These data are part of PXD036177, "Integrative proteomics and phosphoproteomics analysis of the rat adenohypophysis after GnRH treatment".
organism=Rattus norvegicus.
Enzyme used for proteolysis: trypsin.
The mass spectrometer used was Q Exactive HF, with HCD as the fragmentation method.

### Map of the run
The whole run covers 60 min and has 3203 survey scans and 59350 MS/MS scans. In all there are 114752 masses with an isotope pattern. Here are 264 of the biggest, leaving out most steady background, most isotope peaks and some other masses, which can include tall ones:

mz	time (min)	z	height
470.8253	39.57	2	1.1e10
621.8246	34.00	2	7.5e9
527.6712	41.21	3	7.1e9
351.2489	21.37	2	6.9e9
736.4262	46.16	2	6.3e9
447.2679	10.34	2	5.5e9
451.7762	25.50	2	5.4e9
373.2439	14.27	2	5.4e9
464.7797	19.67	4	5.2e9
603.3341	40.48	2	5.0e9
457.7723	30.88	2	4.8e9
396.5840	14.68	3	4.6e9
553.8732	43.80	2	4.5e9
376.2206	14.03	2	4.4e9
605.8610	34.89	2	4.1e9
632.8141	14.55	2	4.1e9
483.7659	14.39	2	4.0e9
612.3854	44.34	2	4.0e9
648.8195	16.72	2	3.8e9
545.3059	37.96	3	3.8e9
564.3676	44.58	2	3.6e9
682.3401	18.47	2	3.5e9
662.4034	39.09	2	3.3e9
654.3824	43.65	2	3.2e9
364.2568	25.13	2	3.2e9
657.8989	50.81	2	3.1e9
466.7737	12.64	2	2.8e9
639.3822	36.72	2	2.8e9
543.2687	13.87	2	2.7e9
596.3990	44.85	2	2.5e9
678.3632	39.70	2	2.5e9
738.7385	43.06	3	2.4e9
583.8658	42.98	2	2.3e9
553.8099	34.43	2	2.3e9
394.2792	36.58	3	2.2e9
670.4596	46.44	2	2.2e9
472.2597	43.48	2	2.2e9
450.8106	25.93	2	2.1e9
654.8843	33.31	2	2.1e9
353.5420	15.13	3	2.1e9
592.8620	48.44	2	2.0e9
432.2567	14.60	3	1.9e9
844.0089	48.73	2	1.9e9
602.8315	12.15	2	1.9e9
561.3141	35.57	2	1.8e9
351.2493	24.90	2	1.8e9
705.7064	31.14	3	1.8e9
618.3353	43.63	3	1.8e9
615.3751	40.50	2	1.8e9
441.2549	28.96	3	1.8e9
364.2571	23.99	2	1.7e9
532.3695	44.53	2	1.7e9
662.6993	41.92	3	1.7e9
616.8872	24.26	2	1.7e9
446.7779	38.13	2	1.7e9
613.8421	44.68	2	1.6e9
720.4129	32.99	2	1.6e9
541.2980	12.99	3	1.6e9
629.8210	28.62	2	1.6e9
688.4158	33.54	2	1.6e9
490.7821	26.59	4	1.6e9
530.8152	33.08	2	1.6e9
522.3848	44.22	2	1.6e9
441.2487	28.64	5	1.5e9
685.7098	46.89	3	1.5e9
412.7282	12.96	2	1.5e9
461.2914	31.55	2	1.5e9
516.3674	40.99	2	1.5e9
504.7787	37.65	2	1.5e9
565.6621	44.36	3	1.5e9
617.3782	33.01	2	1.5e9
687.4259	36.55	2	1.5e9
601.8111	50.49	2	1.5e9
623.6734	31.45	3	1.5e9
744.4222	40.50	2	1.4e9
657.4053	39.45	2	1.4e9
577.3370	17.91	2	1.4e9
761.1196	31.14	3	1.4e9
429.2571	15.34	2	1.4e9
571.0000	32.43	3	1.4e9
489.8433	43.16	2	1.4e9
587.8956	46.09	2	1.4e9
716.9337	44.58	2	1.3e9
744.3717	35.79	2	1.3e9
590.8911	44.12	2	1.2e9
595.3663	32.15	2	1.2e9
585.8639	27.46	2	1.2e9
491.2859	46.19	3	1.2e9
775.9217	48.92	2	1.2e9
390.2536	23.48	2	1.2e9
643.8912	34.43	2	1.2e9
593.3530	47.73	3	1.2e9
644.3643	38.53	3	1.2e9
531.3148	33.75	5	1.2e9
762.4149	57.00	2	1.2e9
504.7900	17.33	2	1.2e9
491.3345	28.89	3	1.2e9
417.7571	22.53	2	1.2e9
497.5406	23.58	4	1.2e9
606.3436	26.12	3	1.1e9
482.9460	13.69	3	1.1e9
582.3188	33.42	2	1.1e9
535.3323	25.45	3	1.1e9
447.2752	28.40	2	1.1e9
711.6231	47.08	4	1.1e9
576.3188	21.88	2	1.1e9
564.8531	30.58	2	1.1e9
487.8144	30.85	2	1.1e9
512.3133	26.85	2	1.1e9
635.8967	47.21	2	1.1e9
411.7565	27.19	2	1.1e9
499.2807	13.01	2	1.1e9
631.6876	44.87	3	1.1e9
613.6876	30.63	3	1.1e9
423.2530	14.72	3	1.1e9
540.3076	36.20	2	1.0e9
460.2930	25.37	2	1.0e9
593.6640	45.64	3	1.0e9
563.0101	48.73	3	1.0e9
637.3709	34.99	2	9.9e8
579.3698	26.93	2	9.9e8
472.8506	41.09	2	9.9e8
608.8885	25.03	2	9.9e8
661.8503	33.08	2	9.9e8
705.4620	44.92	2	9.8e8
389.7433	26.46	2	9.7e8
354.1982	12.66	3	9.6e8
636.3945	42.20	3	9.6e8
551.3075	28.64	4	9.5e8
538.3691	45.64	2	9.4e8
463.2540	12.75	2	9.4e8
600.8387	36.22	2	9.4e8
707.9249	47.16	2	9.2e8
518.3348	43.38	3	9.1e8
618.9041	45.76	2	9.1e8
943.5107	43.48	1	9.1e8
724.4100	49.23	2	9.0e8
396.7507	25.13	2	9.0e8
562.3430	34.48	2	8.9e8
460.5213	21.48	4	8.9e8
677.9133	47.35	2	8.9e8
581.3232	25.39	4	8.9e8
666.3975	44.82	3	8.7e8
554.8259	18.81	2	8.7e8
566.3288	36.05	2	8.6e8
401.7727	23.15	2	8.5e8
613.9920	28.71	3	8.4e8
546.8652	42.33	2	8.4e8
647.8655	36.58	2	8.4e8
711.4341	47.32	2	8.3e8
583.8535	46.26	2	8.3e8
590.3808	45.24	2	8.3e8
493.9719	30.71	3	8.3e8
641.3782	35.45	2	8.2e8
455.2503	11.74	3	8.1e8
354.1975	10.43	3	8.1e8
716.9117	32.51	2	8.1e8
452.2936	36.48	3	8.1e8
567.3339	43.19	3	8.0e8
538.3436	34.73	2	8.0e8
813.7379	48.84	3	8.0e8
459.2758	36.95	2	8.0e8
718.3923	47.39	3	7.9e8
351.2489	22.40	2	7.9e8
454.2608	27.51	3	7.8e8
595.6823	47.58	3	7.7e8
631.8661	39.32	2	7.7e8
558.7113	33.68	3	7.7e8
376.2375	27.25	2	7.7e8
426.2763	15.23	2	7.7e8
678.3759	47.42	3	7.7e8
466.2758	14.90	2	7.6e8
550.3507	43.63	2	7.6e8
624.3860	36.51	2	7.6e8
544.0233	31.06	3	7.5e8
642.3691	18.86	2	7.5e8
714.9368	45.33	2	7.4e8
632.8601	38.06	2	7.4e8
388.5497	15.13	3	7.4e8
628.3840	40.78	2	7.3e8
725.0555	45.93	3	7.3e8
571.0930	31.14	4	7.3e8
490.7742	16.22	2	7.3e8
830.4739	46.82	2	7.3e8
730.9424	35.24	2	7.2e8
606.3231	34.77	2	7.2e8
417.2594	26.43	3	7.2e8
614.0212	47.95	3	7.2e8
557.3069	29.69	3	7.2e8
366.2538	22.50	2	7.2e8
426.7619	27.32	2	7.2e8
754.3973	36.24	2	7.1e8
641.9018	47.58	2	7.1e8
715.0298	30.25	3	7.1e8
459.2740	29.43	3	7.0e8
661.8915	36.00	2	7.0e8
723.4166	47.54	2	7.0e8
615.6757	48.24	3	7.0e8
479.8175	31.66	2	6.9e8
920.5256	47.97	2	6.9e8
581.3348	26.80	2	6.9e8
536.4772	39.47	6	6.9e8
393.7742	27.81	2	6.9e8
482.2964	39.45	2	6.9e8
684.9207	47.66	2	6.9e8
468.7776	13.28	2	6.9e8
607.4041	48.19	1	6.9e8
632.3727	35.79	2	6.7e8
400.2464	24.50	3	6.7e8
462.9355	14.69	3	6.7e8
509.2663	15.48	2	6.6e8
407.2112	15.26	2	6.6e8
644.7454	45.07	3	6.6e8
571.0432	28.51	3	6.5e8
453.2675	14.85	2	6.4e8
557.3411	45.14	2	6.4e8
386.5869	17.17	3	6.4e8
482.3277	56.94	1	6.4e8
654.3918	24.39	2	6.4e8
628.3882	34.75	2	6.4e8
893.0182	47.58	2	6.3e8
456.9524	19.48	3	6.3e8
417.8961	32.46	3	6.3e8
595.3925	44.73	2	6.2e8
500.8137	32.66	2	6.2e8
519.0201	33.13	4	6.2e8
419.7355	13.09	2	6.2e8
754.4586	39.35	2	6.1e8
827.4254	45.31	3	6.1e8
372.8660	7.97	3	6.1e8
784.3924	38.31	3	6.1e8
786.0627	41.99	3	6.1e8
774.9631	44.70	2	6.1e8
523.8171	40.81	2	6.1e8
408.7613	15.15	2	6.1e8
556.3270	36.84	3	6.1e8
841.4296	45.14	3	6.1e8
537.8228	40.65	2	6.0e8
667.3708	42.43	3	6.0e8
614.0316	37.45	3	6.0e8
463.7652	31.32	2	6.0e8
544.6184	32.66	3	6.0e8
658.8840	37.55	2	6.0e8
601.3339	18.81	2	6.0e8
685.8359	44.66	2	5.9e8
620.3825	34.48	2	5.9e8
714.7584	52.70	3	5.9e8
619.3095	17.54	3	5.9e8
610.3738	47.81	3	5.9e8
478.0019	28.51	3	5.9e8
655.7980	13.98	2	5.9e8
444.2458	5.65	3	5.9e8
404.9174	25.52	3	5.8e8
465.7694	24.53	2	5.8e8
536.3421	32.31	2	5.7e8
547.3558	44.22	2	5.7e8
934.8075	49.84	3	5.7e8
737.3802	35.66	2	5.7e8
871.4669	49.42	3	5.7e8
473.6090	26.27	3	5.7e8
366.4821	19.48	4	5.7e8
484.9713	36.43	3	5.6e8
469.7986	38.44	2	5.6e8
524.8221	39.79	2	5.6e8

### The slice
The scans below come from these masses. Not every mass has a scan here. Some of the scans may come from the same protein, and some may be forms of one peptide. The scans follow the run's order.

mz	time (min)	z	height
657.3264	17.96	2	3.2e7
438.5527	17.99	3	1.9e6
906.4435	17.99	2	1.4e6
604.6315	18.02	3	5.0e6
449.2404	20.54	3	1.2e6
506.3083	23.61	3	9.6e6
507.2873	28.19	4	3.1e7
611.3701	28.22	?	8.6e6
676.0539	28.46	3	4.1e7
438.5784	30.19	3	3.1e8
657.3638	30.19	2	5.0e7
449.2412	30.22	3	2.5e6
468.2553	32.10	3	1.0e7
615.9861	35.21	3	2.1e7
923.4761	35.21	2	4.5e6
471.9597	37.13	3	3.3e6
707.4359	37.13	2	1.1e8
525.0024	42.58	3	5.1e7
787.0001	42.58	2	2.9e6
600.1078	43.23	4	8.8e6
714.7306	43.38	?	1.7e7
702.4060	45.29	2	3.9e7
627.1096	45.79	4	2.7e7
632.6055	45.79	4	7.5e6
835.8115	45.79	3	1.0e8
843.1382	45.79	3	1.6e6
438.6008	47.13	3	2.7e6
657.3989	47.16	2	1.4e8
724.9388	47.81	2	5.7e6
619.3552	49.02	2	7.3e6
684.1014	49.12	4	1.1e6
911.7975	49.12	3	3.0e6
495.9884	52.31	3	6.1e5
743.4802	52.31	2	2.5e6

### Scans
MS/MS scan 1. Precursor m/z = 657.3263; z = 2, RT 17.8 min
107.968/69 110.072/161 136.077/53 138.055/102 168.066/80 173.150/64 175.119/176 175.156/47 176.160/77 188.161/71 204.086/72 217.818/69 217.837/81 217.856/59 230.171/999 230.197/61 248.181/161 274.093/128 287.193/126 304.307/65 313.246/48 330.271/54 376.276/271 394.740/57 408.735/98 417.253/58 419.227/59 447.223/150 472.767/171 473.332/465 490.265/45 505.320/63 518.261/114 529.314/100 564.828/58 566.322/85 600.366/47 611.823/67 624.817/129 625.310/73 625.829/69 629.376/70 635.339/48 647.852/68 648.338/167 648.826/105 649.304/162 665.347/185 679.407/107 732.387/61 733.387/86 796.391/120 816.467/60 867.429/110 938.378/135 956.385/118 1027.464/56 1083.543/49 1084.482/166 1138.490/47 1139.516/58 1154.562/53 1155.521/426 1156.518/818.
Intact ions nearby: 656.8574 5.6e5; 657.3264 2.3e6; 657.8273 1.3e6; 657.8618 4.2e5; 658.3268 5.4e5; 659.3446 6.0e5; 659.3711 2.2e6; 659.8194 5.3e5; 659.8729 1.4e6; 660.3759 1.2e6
Labelled peaks:
tag ion	230.17
b1	287.19
y1	376.28
a2	419.23
b2	447.22
a3	490.27
y2	505.32
b3	518.26
b4	649.30
y3	665.35
y4	796.39
y5	867.43
b6	938.38
y6	1027.46
Top hit: (tmt)-GC(cam)AMC(cam)EK(tmt)
How sure: 99%
Not ruled out: -
Protein: N(4)-(Beta-N-acetylglucosaminyl)-L-asparaginase (Aga, P30919)

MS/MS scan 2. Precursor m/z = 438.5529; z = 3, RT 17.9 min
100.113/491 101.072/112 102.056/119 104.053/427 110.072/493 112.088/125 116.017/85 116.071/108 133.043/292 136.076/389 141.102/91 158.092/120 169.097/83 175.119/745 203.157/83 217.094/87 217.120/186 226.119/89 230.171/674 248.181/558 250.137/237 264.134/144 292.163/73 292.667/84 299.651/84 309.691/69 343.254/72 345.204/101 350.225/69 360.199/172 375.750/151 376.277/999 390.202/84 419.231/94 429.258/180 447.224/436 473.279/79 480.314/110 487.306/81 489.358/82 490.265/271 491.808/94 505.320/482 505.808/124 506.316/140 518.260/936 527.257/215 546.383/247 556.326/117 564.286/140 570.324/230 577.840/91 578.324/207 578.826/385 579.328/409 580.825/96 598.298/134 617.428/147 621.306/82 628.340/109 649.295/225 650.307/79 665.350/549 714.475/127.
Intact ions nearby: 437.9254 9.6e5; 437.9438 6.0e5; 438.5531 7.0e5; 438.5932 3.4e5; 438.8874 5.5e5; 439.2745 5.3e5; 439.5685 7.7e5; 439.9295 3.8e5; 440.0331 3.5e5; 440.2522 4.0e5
The same neutral mass as scan 1, at another charge and at about the same time. Recurring here: that scan's b2, b3, b4, y1, y2 and y3.
Labelled peaks:
E immonium	102.06
M immonium	104.05
C(cam) immonium	133.04
tag ion	230.17
y1	376.28
a2	419.23
b2	447.22
y2-18	487.31
a3	490.27
y2	505.32
b3	518.26
a4	621.31
b4	649.30
y3	665.35
Top hit: (tmt)-GC(cam)AMC(cam)EK(tmt)
How sure: 95%
Not ruled out: -
Protein: N(4)-(Beta-N-acetylglucosaminyl)-L-asparaginase (Aga, P30919)

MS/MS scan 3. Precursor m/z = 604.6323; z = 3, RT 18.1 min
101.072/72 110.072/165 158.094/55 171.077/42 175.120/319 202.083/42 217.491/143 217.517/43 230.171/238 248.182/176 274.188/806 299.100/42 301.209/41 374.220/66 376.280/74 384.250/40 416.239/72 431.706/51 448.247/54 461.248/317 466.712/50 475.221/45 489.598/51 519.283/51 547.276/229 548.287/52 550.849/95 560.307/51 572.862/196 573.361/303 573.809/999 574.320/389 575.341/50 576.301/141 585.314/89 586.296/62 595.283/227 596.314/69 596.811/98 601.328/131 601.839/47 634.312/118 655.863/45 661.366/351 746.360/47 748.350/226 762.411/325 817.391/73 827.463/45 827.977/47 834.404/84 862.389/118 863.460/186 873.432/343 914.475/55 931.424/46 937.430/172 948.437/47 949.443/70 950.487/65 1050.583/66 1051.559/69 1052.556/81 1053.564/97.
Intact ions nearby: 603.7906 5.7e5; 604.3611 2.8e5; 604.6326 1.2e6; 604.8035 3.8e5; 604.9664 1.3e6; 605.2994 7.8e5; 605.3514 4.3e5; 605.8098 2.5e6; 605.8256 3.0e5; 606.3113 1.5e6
Labelled peaks:
Q immonium	101.07
y1-17	158.09
y1	175.12
tag ion	230.17
y3	374.22
b2	416.24
y4	461.25
a3	519.28
b3	547.28
y5	574.32
b4	634.31
y6	661.37
b5	748.35
y7	762.41
a6	834.40
b6	862.39
y8	863.46
b7-18	931.42
b7	949.44
y9	950.49
Top hit: (tmt)-EGMSNNSTTSISQAR
How sure: 99%
Not ruled out: -
Protein: Guanine nucleotide-binding protein subunit gamma (Gng4, A0A8I6AF64)

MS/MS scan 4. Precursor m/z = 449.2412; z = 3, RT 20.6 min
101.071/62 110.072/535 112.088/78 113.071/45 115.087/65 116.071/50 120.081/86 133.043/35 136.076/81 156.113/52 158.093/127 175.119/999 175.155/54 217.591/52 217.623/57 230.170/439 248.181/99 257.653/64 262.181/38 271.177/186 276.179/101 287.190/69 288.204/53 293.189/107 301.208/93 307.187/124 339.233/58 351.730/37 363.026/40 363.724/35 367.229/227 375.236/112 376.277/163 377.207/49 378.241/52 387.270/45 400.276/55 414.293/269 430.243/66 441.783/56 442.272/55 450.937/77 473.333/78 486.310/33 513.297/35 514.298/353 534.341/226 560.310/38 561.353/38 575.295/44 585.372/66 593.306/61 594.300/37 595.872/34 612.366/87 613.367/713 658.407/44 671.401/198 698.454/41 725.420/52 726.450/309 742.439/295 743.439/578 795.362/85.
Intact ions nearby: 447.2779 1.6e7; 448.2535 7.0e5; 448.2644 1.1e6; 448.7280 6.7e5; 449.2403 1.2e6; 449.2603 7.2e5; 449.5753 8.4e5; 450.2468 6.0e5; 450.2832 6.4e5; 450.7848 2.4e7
Labelled peaks:
H immonium	110.07
R-17 immonium	112.09
y1-17	158.09
y1	175.12
tag ion	230.17
b3^2+	276.18
b1	301.21
y3	375.24
b5^2+	377.21
b2	414.29
y4-18	575.30
y4	593.31
y6	795.36
Top hit: (tmt)-ALHSDW(diox)LSR
How sure: 80%
Not ruled out: (tmt)-ALHSDW(diox)SLR 10%
Protein: N(4)-(Beta-N-acetylglucosaminyl)-L-asparaginase (Aga, P30919), if the peptide is right

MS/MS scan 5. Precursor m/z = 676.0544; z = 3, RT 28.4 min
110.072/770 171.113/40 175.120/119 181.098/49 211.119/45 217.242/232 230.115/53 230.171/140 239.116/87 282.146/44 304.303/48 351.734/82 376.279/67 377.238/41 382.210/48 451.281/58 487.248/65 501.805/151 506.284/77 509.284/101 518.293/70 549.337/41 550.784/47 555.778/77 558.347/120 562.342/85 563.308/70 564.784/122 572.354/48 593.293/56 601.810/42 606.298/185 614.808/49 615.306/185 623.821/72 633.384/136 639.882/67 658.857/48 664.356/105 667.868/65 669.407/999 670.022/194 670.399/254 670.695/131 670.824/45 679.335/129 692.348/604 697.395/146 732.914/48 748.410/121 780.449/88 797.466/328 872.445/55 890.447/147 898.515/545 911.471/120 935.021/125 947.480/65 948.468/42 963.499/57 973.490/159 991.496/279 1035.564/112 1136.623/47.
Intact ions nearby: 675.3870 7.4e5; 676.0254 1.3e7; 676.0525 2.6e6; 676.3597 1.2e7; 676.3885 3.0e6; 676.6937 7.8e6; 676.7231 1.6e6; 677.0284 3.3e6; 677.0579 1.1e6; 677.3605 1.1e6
Labelled peaks:
tag ion	230.17
b2^2+	351.73
y1	376.28
b4^2+	451.28
b5^2+	501.81
b6-18^2+	549.34
b6^2+	558.35
y3	562.34
y8^2+	563.31
y4	633.38
b7^2+	639.88
b8^2+	697.40
b9^2+	732.91
y5	748.41
y6	911.47
Top hit: (tmt)-K(tmt)DAQTLYDAGEK(tmt)
How sure: 90%
Not ruled out: -
Protein: Annexin A3 (Anxa3, P14669)
Likely co-fragmented peptide: (tmt)-FEGEPTTHTQPGVQLR (3+, m/z 676.02): y1 175.12, b2 506.28, y5 572.35, y6 669.41, b4 692.35, y7 797.47, b6 890.45, y8 898.52, b7 991.50, y10 1136.62

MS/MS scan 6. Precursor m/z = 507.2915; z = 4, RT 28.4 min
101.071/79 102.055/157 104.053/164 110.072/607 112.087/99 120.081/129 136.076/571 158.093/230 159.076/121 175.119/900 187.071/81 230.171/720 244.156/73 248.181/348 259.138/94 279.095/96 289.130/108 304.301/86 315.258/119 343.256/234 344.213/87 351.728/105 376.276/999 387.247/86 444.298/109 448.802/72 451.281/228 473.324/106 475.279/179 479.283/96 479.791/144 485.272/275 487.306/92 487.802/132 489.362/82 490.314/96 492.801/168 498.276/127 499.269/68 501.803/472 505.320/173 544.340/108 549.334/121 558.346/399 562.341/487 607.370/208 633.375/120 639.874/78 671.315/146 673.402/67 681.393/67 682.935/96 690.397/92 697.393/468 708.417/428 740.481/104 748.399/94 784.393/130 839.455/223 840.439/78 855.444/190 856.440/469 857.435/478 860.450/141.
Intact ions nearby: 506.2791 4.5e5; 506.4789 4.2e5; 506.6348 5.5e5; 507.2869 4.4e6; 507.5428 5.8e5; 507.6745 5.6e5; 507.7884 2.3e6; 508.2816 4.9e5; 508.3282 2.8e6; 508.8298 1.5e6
The same neutral mass as scan 5, at another charge and at about the same time. Recurring here: that scan's b5^2+, b6^2+, b7^2+, b8^2+, y1, y3, y4 and y5.
Labelled peaks:
Q immonium	101.07
E immonium	102.06
Y immonium	136.08
tag ion	230.17
y2-18^2+	244.16
b2^2+	351.73
y1	376.28
b3^2+	387.25
b4^2+	451.28
y2-18	487.31
b5-18^2+	492.80
b5^2+	501.80
y2	505.32
y3-18	544.34
b6-18^2+	549.33
b6^2+	558.35
y3	562.34
y4	633.38
b7^2+	639.87
b8^2+	697.39
y5	748.40
Top hit: (tmt)-K(tmt)DAQTLYDAGEK(tmt)
How sure: 99%
Not ruled out: -
Protein: Annexin A3 (Anxa3, P14669)

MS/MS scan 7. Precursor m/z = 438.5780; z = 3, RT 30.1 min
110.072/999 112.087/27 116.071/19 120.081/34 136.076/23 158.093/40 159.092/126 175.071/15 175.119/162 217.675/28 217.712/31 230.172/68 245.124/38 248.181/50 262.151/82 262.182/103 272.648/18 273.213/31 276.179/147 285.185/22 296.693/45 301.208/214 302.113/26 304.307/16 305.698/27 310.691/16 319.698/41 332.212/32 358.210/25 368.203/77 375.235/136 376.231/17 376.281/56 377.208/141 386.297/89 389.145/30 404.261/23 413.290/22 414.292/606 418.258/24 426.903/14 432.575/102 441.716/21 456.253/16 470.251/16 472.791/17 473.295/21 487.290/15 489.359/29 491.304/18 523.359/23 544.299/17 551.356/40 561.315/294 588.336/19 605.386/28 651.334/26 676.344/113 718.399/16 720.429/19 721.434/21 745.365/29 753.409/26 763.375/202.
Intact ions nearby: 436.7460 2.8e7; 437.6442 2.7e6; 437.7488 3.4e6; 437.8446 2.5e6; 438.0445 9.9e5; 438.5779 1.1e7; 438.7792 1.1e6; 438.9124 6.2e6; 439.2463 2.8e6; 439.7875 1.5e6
Labelled peaks:
H immonium	110.07
R-17 immonium	112.09
y1-17	158.09
W immonium	159.09
y1	175.12
tag ion	230.17
y2-17	245.12
y2	262.15
y4-17^2+	272.65
a1	273.21
b3^2+	276.18
b1	301.21
int. DW	302.11
b4-18^2+	310.69
b4^2+	319.70
y3-17	358.21
b5-18^2+	368.20
y3	375.24
b5^2+	377.21
a2	386.30
int. SDW	389.15
b2	414.29
p-18^3+	432.58
y7-18^2+	441.72
b6^2+	470.25
a3	523.36
b3	551.36
y4	561.32
y5	676.34
y6-18	745.37
b5	753.41
y6	763.38
Top hit: (tmt)-ALHSDWLSR
How sure: 99%
Not ruled out: -
Protein: N(4)-(Beta-N-acetylglucosaminyl)-L-asparaginase (Aga, P30919)

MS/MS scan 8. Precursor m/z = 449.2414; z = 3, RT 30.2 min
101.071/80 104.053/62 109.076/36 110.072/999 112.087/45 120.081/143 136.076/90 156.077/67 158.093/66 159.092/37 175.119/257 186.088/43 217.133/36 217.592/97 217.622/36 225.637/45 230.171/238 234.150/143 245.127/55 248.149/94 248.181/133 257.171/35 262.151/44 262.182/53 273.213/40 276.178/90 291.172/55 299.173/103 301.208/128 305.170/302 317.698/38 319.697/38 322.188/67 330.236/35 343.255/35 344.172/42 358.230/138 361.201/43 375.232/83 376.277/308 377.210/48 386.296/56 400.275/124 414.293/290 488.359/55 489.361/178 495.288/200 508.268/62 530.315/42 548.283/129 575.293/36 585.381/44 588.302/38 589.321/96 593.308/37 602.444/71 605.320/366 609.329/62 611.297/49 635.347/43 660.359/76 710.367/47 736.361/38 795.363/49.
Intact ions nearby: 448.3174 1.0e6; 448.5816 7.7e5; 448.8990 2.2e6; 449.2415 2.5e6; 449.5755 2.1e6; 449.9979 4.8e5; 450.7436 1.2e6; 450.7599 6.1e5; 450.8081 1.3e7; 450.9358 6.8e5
Relative to scan 7, the neutral mass is about 31.99 Da heavier. Shared peaks include that scan's b1, b2, b3^2+, b4^2+, b5^2+, y1, y2 and y3. Shifted by that mass: that scan's y4 to 593.31, y6 to 795.36.
Labelled peaks:
H immonium	110.07
R-17 immonium	112.09
y1-17	158.09
W immonium	159.09
y1	175.12
tag ion	230.17
y2-17	245.13
y2	262.15
a1	273.21
b3^2+	276.18
b1	301.21
b4^2+	319.70
y3	375.23
b5^2+	377.21
a2	386.30
b2	414.29
y4-18	575.29
y4	593.31
y6	795.36
Top hit: (tmt)-ALHSDW(diox)LSR
How sure: 90%
Not ruled out: -
Protein: N(4)-(Beta-N-acetylglucosaminyl)-L-asparaginase (Aga, P30919)

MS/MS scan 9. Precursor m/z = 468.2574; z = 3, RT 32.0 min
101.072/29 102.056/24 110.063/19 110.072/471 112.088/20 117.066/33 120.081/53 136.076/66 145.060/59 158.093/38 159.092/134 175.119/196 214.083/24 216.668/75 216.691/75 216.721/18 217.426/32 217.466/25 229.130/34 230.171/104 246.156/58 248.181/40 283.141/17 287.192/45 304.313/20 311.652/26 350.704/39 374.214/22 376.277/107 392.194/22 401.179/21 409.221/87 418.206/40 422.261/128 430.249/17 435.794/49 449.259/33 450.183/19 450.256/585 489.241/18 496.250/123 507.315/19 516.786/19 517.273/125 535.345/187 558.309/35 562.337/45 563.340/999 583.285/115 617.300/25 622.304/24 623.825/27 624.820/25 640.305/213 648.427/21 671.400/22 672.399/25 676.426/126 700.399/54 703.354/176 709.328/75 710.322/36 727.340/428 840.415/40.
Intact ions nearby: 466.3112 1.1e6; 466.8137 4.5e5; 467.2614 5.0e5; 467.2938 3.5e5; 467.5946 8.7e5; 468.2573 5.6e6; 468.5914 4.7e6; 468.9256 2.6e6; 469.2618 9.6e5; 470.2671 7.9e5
Labelled peaks:
R-17 immonium	112.09
int. SG-28	117.07
Y immonium	136.08
int. SG	145.06
y1-17	158.09
y1	175.12
y2-17	229.13
tag ion	230.17
y2	246.16
y5-18^2+	283.14
b1	287.19
y6-18^2+	311.65
y3-17	392.19
y3	409.22
a2	422.26
b2	450.26
y4	496.25
a3	535.35
b3	563.34
y5	583.29
y6	640.31
a4	648.43
b4	676.43
y7-18	709.33
y7	727.34
y8	840.42
Top hit: (tmt)-GYLISGSSYAR
How sure: 99%
Not ruled out: -
Protein: Cullin-associated NEDD8-dissociated protein 1 (Cand1, P97536)

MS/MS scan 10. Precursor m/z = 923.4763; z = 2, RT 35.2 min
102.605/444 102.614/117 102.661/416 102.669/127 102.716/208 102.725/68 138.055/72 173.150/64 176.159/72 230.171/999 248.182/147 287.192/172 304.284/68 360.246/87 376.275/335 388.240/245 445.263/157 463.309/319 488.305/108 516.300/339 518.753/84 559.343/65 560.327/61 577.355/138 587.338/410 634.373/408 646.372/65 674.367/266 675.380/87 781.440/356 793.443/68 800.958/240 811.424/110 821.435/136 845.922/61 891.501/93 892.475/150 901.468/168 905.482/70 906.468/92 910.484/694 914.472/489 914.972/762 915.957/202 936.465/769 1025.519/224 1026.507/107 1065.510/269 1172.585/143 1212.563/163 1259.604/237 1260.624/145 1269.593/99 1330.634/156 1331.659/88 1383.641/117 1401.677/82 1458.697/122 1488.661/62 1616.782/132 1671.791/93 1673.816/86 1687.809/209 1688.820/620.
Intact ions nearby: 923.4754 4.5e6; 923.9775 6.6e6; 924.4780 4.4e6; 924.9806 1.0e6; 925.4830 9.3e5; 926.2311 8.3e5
Labelled peaks:
tag ion	230.17
b1	287.19
a2	360.25
y1	376.28
b2	388.24
b3	445.26
y2	463.31
a4	488.31
b4	516.30
y3-18	559.34
y3-17	560.33
y3	577.36
b5	587.34
y4	634.37
a6	646.37
b6	674.37
y5	781.44
a7	793.44
b7	821.44
y6-18	892.48
y6	910.48
p-18^2+	914.47
p-17^2+	914.97
b8	936.47
y7	1025.52
b9	1065.51
y8	1172.59
b10	1212.56
y9	1259.60
b11	1269.59
y10	1330.63
b12	1383.64
y11	1401.68
y12	1458.70
Top hit: (tmt)-GTGAASFDEFGNSK(tmt)
How sure: 99%
Not ruled out: -
Protein: Transcription initiation factor IIB (Gtf2b, P62916)

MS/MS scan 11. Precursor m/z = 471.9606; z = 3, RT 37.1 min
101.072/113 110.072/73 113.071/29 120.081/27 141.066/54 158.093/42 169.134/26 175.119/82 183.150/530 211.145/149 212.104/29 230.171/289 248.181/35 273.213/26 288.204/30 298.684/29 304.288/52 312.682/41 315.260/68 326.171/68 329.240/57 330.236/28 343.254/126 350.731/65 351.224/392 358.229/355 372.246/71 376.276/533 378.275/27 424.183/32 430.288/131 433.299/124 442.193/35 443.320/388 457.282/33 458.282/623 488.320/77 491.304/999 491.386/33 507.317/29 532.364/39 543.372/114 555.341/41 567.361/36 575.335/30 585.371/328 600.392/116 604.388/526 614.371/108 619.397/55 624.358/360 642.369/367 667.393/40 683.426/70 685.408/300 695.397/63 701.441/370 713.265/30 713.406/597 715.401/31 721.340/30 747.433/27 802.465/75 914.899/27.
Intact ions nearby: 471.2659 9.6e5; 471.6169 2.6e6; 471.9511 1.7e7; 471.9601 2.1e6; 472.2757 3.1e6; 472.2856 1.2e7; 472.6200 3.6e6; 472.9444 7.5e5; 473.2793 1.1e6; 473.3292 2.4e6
Labelled peaks:
Q immonium	101.07
y1-17	158.09
y1	175.12
tag ion	230.17
y2	288.20
b1	329.24
b2	430.29
y4	488.32
b3	543.37
y5-18	567.36
y5	585.37
b4	600.39
b5-18	683.43
b5	701.44
Top hit: (tmt)-VTLGTQPTVLR
How sure: 90%
Not ruled out: -
Protein: DNA damage-binding protein 1 (Ddb1, Q9ESW0)

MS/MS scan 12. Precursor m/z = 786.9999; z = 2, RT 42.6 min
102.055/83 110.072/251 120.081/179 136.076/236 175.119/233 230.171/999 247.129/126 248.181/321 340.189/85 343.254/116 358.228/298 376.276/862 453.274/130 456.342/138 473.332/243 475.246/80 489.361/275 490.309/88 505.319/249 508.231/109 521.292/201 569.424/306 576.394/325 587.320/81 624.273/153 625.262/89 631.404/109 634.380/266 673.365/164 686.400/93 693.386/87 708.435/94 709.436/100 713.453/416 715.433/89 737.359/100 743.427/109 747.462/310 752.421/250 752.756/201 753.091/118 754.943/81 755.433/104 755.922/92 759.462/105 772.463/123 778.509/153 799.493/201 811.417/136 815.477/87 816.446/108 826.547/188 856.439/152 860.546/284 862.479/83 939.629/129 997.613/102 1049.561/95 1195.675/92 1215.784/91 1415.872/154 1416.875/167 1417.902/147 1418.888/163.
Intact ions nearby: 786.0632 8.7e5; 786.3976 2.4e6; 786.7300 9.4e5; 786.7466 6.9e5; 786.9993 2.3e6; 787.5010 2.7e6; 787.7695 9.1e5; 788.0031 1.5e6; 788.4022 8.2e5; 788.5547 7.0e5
Labelled peaks:
H immonium	110.07
Y immonium	136.08
tag ion	230.17
b1	358.23
y1	376.28
y2	489.36
b6-18^2+	490.31
b2	521.29
y3	576.39
b3	634.38
y4	713.45
b4	747.46
y5	826.55
b5	860.55
y6	939.63
b6	997.61
y8	1215.78
Top hit: (tmt)-QYLLLHSLK(tmt)
How sure: 99%
Not ruled out: -
Protein: Cullin-associated NEDD8-dissociated protein 1 (Cand1, P97536)

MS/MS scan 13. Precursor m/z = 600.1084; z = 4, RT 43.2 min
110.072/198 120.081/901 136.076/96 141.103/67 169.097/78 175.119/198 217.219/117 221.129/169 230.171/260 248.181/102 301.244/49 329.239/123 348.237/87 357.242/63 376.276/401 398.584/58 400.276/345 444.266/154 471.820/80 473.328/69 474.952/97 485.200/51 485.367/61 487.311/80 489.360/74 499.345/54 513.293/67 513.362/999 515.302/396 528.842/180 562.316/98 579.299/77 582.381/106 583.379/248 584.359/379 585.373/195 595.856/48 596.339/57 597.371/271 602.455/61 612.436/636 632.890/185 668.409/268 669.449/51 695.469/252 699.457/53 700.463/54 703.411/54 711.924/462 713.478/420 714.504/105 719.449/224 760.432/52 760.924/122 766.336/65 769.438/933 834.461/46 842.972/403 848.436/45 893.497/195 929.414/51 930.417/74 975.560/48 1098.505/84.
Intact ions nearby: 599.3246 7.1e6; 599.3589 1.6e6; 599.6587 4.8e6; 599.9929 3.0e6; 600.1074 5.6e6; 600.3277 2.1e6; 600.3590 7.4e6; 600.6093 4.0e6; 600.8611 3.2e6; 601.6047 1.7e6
Labelled peaks:
H immonium	110.07
F immonium	120.08
y1	175.12
tag ion	230.17
a1	301.24
b1	329.24
y8^3+	398.58
b2	400.28
y6^2+	471.82
y11^3+	474.95
a3	485.37
y12^3+	513.29
b3	513.36
y7^2+	528.84
y13^3+	562.32
y5	585.37
p-17^4+	595.86
y8^2+	597.37
b4	612.44
y9^2+	632.89
y10^2+	668.41
b5-18	695.47
y11-17^2+	703.41
y11^2+	711.92
b5	713.48
y12-18^2+	760.43
y12-17^2+	760.92
y12^2+	769.44
y13-17^2+	834.46
y13^2+	842.97
y14^2+	893.50
Top hit: (tmt)-VALVTFN(deam)SAAHNK(tmt)PSLIR
How sure: 99%
Not ruled out: -
Protein: Cullin-associated NEDD8-dissociated protein 1 (Cand1, P97536)

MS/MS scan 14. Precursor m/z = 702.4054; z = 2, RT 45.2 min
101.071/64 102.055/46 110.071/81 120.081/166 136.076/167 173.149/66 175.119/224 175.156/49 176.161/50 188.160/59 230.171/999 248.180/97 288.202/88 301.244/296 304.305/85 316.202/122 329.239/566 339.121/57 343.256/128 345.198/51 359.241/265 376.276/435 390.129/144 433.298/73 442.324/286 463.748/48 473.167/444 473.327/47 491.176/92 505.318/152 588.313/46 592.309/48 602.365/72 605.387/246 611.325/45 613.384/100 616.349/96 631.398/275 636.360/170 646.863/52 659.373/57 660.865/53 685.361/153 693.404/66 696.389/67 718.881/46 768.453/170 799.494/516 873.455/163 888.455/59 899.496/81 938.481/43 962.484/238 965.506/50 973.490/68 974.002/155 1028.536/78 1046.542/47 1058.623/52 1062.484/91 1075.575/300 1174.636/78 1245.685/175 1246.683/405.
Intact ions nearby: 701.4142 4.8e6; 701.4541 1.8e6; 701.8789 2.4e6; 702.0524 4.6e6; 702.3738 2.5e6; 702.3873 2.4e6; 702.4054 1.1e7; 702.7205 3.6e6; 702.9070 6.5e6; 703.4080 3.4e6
Labelled peaks:
E immonium	102.06
Y immonium	136.08
tag ion	230.17
a1	301.24
b1	329.24
y1	376.28
b2	442.32
y2	505.32
b3	605.39
y3	636.36
p-18^2+	693.40
b4	768.45
b5	899.50
y5	962.48
b6	1028.54
y6	1075.58
Top hit: (tmt)-VLYYMEK(tmt)
How sure: 99%
Not ruled out: -
Protein: Lipolysis-stimulated lipoprotein receptor (Lsr, Q9WU74)

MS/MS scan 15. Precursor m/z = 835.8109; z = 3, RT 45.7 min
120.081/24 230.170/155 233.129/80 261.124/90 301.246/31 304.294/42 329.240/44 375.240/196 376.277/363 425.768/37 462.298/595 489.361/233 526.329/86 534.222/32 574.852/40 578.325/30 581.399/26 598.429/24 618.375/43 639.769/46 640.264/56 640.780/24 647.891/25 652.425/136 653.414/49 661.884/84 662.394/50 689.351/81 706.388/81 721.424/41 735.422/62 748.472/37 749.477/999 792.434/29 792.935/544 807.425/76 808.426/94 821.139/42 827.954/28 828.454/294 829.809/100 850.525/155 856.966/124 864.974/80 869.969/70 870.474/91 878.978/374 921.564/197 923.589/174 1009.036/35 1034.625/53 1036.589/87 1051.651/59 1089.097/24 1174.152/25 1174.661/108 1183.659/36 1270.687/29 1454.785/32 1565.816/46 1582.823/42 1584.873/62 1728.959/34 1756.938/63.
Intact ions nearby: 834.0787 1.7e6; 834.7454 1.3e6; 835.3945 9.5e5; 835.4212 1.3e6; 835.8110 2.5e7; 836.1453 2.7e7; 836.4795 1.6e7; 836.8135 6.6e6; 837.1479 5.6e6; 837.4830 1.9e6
Labelled peaks:
F immonium	120.08
tag ion	230.17
int. PY-28	233.13
int. PY	261.12
a1	301.25
b1	329.24
y4^2+	375.24
y1	376.28
y5^2+	425.77
b6^2+	462.30
y2	489.36
b7^2+	526.33
int. PSSFD	534.22
b8^2+	574.85
b3-17	581.40
b3	598.43
b9^2+	618.38
y3	652.43
b10^2+	661.88
b11^2+	735.42
y4	749.48
b12^2+	792.94
b13^2+	828.45
p-18^3+	829.81
y5	850.53
b14-18^2+	869.97
b14-18^2+ M+1	870.47
b14^2+	878.98
y6	921.56
b6	923.59
b16^2+	1009.04
b7-17	1034.63
y7	1036.59
b7	1051.65
y17^2+	1089.10
y8	1183.66
y9	1270.69
y11	1454.79
y12-17	1565.82
y12	1582.82
b12	1584.87
a14	1728.96
b14	1756.94
Top hit: (tmt)-VIRPLDQPSSFDATPYIK(tmt)
How sure: 99%
Not ruled out: -
Protein: Cullin-associated NEDD8-dissociated protein 1 (Cand1, P97536)

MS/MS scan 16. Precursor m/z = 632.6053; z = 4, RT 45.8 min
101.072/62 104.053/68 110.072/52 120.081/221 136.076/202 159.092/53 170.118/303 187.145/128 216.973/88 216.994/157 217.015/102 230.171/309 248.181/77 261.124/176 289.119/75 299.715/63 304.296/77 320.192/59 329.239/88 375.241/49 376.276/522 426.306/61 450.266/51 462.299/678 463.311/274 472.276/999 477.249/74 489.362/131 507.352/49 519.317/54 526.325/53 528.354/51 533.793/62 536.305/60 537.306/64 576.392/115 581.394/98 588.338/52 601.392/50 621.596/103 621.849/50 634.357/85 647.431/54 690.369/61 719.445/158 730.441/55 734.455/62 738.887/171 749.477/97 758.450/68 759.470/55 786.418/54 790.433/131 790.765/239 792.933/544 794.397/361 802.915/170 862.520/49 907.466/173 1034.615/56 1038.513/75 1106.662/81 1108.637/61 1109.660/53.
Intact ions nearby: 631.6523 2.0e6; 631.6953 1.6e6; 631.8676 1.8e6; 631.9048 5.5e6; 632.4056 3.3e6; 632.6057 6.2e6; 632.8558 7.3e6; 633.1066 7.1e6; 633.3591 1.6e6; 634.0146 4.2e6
Labelled peaks: nothing assigned
Top hit: unknown

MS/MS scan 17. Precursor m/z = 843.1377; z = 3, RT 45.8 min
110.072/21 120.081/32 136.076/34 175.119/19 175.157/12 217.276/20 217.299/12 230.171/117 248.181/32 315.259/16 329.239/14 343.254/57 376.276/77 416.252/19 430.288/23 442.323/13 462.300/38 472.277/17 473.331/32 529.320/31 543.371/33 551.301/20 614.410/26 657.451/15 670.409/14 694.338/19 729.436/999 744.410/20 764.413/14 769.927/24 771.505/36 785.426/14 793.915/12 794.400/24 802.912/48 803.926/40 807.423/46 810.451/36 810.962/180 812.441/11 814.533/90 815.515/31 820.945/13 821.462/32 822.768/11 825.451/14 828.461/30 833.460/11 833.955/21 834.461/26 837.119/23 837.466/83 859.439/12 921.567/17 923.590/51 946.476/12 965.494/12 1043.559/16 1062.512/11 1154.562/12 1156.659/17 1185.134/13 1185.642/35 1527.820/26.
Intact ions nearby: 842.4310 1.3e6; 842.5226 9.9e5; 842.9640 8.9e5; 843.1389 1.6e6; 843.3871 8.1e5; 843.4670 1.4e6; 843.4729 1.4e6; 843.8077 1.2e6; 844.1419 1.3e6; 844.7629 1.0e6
Labelled peaks:
F immonium	120.08
Y immonium	136.08
tag ion	230.17
b1	329.24
y1	376.28
b2	442.32
b6^2+	462.30
y12-17^2+	794.40
y12^2+	802.91
b12^2+	803.93
p-17^3+	837.47
y6	921.57
b6	923.59
y15^2+	965.49
Top hit: (tmt)-VIRPLDQPSSFDATPYIK(tmt) plus a sodium ion in place of a proton (+21.982 Da), site not determined
How sure: 40%
Not ruled out: -
Protein: Cullin-associated NEDD8-dissociated protein 1 (Cand1, P97536), if the peptide is right

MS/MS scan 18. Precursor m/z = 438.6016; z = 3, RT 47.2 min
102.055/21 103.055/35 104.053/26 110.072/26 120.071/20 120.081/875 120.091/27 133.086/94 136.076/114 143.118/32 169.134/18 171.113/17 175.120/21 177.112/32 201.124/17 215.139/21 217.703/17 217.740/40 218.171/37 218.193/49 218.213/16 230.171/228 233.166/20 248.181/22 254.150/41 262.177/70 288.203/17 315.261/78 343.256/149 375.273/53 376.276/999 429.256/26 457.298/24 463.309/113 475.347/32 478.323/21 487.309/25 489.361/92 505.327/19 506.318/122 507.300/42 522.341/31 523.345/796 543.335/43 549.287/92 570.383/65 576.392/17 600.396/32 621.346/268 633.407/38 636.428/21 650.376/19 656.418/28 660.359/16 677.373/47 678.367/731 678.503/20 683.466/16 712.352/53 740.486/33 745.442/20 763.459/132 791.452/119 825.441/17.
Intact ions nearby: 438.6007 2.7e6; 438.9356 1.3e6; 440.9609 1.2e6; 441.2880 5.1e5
Labelled peaks:
F immonium	120.08
Y immonium	136.08
int. GL-28	143.12
int. GL	171.11
tag ion	230.17
y2^2+	262.18
a1	315.26
b1	343.26
y1	376.28
a2	478.32
b2	506.32
y2	523.35
b3	621.35
y3	636.43
a4	650.38
b4-18	660.36
b4	678.37
a5	763.46
b5	791.45
Top hit: (tmt)-LYDGLFK(tmt)
How sure: 95%
Not ruled out: -
Protein: DNA damage-binding protein 1 (Ddb1, Q9ESW0)

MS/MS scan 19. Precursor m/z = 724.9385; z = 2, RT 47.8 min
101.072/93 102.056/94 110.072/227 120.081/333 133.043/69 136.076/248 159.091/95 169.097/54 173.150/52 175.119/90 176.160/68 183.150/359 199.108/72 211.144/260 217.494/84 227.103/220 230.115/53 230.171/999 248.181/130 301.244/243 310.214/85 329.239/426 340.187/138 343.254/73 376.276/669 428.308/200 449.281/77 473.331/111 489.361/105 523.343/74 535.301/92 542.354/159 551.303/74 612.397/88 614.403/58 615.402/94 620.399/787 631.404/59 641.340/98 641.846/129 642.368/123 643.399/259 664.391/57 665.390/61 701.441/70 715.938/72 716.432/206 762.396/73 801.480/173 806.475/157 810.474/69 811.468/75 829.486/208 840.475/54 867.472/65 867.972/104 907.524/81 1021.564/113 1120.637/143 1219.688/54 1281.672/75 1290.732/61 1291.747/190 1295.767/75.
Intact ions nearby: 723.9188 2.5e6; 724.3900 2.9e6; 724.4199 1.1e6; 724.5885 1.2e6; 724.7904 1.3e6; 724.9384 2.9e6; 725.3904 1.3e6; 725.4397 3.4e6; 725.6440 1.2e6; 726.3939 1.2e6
Labelled peaks:
F immonium	120.08
W immonium	159.09
tag ion	230.17
a1	301.24
b1	329.24
y1	376.28
b2	428.31
y2	523.34
b3	542.35
a4	615.40
y3	620.40
b4	643.40
p-18^2+	715.94
p-17^2+	716.43
a5	801.48
y4	806.48
b5-18	811.47
b5	829.49
y5	907.52
y6	1021.56
y7	1120.64
Top hit: (tmt)-VVNTWPFK(tmt)
How sure: 99%
Not ruled out: -
Protein: N(4)-(Beta-N-acetylglucosaminyl)-L-asparaginase (Aga, P30919)

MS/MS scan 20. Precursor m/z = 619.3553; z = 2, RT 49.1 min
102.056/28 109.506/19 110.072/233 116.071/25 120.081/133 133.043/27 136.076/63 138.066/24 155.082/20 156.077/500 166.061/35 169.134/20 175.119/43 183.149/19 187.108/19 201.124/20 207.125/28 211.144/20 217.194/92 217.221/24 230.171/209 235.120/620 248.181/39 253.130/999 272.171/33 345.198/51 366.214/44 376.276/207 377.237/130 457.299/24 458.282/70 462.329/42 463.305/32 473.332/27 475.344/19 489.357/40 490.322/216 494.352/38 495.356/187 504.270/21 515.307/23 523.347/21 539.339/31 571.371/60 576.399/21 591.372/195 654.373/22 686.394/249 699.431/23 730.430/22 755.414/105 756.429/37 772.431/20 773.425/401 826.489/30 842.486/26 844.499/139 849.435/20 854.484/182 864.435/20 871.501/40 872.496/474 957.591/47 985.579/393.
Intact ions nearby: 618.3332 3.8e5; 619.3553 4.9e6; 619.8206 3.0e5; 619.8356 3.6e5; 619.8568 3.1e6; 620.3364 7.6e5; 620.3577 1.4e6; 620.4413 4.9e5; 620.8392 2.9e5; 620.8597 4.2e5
Labelled peaks:
H immonium	110.07
y1-18	138.07
y1	156.08
int. LP-28	183.15
int. SV	187.11
int. LP	211.14
tag ion	230.17
y2-18	235.12
y2	253.13
b1	345.20
y3	366.21
b2	458.28
b3	571.37
b4	686.39
b5-18	755.41
b5	773.43
a6	844.50
b6-18	854.48
b6	872.50
b7	985.58
Top hit: (tmt)-DLLDSVLPH
How sure: 99%
Not ruled out: -
Protein: Cullin-associated NEDD8-dissociated protein 1 (Cand1, P97536)

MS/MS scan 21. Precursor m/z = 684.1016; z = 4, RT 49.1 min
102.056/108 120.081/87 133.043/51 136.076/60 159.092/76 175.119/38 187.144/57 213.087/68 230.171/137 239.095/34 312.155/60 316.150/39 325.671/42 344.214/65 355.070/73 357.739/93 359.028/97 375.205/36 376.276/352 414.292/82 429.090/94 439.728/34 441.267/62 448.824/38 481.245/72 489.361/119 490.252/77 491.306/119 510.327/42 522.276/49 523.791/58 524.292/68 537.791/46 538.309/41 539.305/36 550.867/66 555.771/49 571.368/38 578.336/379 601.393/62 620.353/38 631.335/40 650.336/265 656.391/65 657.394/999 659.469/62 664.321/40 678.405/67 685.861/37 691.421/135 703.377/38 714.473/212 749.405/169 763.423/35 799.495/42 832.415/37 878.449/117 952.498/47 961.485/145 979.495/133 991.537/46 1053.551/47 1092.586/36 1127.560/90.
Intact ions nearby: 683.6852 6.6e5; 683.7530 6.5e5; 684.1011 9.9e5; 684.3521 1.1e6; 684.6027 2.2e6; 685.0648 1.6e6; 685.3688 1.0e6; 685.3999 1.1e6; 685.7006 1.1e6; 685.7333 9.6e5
Labelled peaks:
E immonium	102.06
C(cam) immonium	133.04
Y immonium	136.08
tag ion	230.17
int. VDT	316.15
y1	376.28
y2	491.31
b2	522.28
y3	578.34
b3	650.34
y4	691.42
b4	749.41
b5	878.45
y6	952.50
b6-18	961.49
b6	979.50
y7	1053.55
b7	1092.59
Top hit: (tmt)-EYQVETIVDTLC(cam)TNM(ox)LSDK(tmt)
How sure: 99%
Not ruled out: -
Protein: Cullin-associated NEDD8-dissociated protein 1 (Cand1, P97536)

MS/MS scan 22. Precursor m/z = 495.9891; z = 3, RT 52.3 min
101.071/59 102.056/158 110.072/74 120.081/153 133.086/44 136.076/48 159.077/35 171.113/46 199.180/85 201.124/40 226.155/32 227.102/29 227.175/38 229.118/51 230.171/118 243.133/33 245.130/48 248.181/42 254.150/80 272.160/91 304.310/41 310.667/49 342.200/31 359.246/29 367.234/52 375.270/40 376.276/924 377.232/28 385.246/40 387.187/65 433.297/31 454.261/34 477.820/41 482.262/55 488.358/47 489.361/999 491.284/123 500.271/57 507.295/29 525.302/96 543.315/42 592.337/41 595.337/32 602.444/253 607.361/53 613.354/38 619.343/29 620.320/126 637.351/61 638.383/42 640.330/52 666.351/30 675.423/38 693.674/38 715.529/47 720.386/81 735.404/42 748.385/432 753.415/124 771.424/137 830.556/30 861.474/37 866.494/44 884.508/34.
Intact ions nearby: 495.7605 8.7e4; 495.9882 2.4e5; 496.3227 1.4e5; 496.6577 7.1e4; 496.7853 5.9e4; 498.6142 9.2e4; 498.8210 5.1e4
Labelled peaks:
int. GT	159.08
b2	171.11
int. IL-28	199.18
int. LS	201.12
int. IL	227.18
int. LD	229.12
tag ion	230.17
b3-18	254.15
b3	272.16
int. LDI	342.20
y1-17	359.25
b4-18	367.23
y1	376.28
b4	385.25
int. SALD	387.19
y2	489.36
b6-18	525.30
b6	543.32
y3	602.44
b7-18	638.38
y4	715.53
b8-18	753.42
b8	771.42
y5	830.56
b9-18	866.49
b9	884.51
Top hit: LGTLSALDILIK(tmt)
How sure: 99%
Not ruled out: -
Protein: Cullin-associated NEDD8-dissociated protein 1 (Cand1, P97536)

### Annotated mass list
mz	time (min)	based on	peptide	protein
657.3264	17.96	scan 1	(tmt)-GC(cam)AMC(cam)EK(tmt)	Aga
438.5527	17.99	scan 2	(tmt)-GC(cam)AMC(cam)EK(tmt)	Aga
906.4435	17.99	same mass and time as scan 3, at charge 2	(tmt)-EGMSNNSTTSISQAR	Gng4
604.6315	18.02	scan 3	(tmt)-EGMSNNSTTSISQAR	Gng4
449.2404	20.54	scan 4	(tmt)-ALHSDW(diox)LSR (uncertain)	Aga, if the peptide is right
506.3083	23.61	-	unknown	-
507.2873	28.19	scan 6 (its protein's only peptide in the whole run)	(tmt)-K(tmt)DAQTLYDAGEK(tmt)	Anxa3 (rests on one peptide)
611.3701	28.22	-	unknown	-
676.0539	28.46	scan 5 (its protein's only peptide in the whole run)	(tmt)-K(tmt)DAQTLYDAGEK(tmt)	Anxa3 (rests on one peptide)
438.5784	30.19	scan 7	(tmt)-ALHSDWLSR	Aga
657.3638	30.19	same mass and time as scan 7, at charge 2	(tmt)-ALHSDWLSR	Aga
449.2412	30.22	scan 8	(tmt)-ALHSDW(diox)LSR	Aga
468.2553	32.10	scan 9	(tmt)-GYLISGSSYAR	Cand1
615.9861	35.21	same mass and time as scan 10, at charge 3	(tmt)-GTGAASFDEFGNSK(tmt)	Gtf2b
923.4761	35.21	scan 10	(tmt)-GTGAASFDEFGNSK(tmt)	Gtf2b
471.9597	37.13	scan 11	(tmt)-VTLGTQPTVLR	Ddb1
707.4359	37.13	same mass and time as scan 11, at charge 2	(tmt)-VTLGTQPTVLR	Ddb1
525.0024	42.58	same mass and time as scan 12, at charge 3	(tmt)-QYLLLHSLK(tmt)	Cand1
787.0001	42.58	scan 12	(tmt)-QYLLLHSLK(tmt)	Cand1
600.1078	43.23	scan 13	(tmt)-VALVTFN(deam)SAAHNK(tmt)PSLIR	Cand1
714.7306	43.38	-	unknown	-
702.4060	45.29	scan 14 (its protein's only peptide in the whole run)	(tmt)-VLYYMEK(tmt)	Lsr (rests on one peptide)
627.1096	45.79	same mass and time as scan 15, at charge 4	(tmt)-VIRPLDQPSSFDATPYIK(tmt)	Cand1
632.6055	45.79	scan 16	unknown	-
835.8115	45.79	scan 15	(tmt)-VIRPLDQPSSFDATPYIK(tmt)	Cand1
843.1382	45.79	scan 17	(tmt)-VIRPLDQPSSFDATPYIK(tmt) with a sodium ion in place of a proton (+21.982 Da) (unlocalised) (only a guess)	Cand1, if the peptide is right
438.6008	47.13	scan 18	(tmt)-LYDGLFK(tmt)	Ddb1
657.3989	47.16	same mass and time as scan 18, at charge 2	(tmt)-LYDGLFK(tmt)	Ddb1
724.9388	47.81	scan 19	(tmt)-VVNTWPFK(tmt)	Aga
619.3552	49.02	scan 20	(tmt)-DLLDSVLPH	Cand1
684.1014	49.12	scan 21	(tmt)-EYQVETIVDTLC(cam)TNM(ox)LSDK(tmt)	Cand1
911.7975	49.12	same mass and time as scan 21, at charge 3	(tmt)-EYQVETIVDTLC(cam)TNM(ox)LSDK(tmt)	Cand1
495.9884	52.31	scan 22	LGTLSALDILIK(tmt)	Cand1
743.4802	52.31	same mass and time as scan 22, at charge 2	LGTLSALDILIK(tmt)	Cand1

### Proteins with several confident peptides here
- Scans 1, 2, 7, 8 and 19: 3 peptides of N(4)-(Beta-N-acetylglucosaminyl)-L-asparaginase (Aga, P30919). These scans cover residues 30-37, 60-66 and 153-161 of its 345 residues. Scan 4 may belong here too.
- Scans 9, 12, 13, 15, 20, 21 and 22: 7 peptides of Cullin-associated NEDD8-dissociated protein 1 (Cand1, P97536). These scans cover residues 81-99, 549-566, 668-679, 906-914, 972-982 and 1025-1051 of its 1230 residues. Scan 17 may belong here too.
- Scans 11 and 18: 2 peptides of DNA damage-binding protein 1 (Ddb1, Q9ESW0). These scans cover residues 135-141 and 629-639 of its 1140 residues.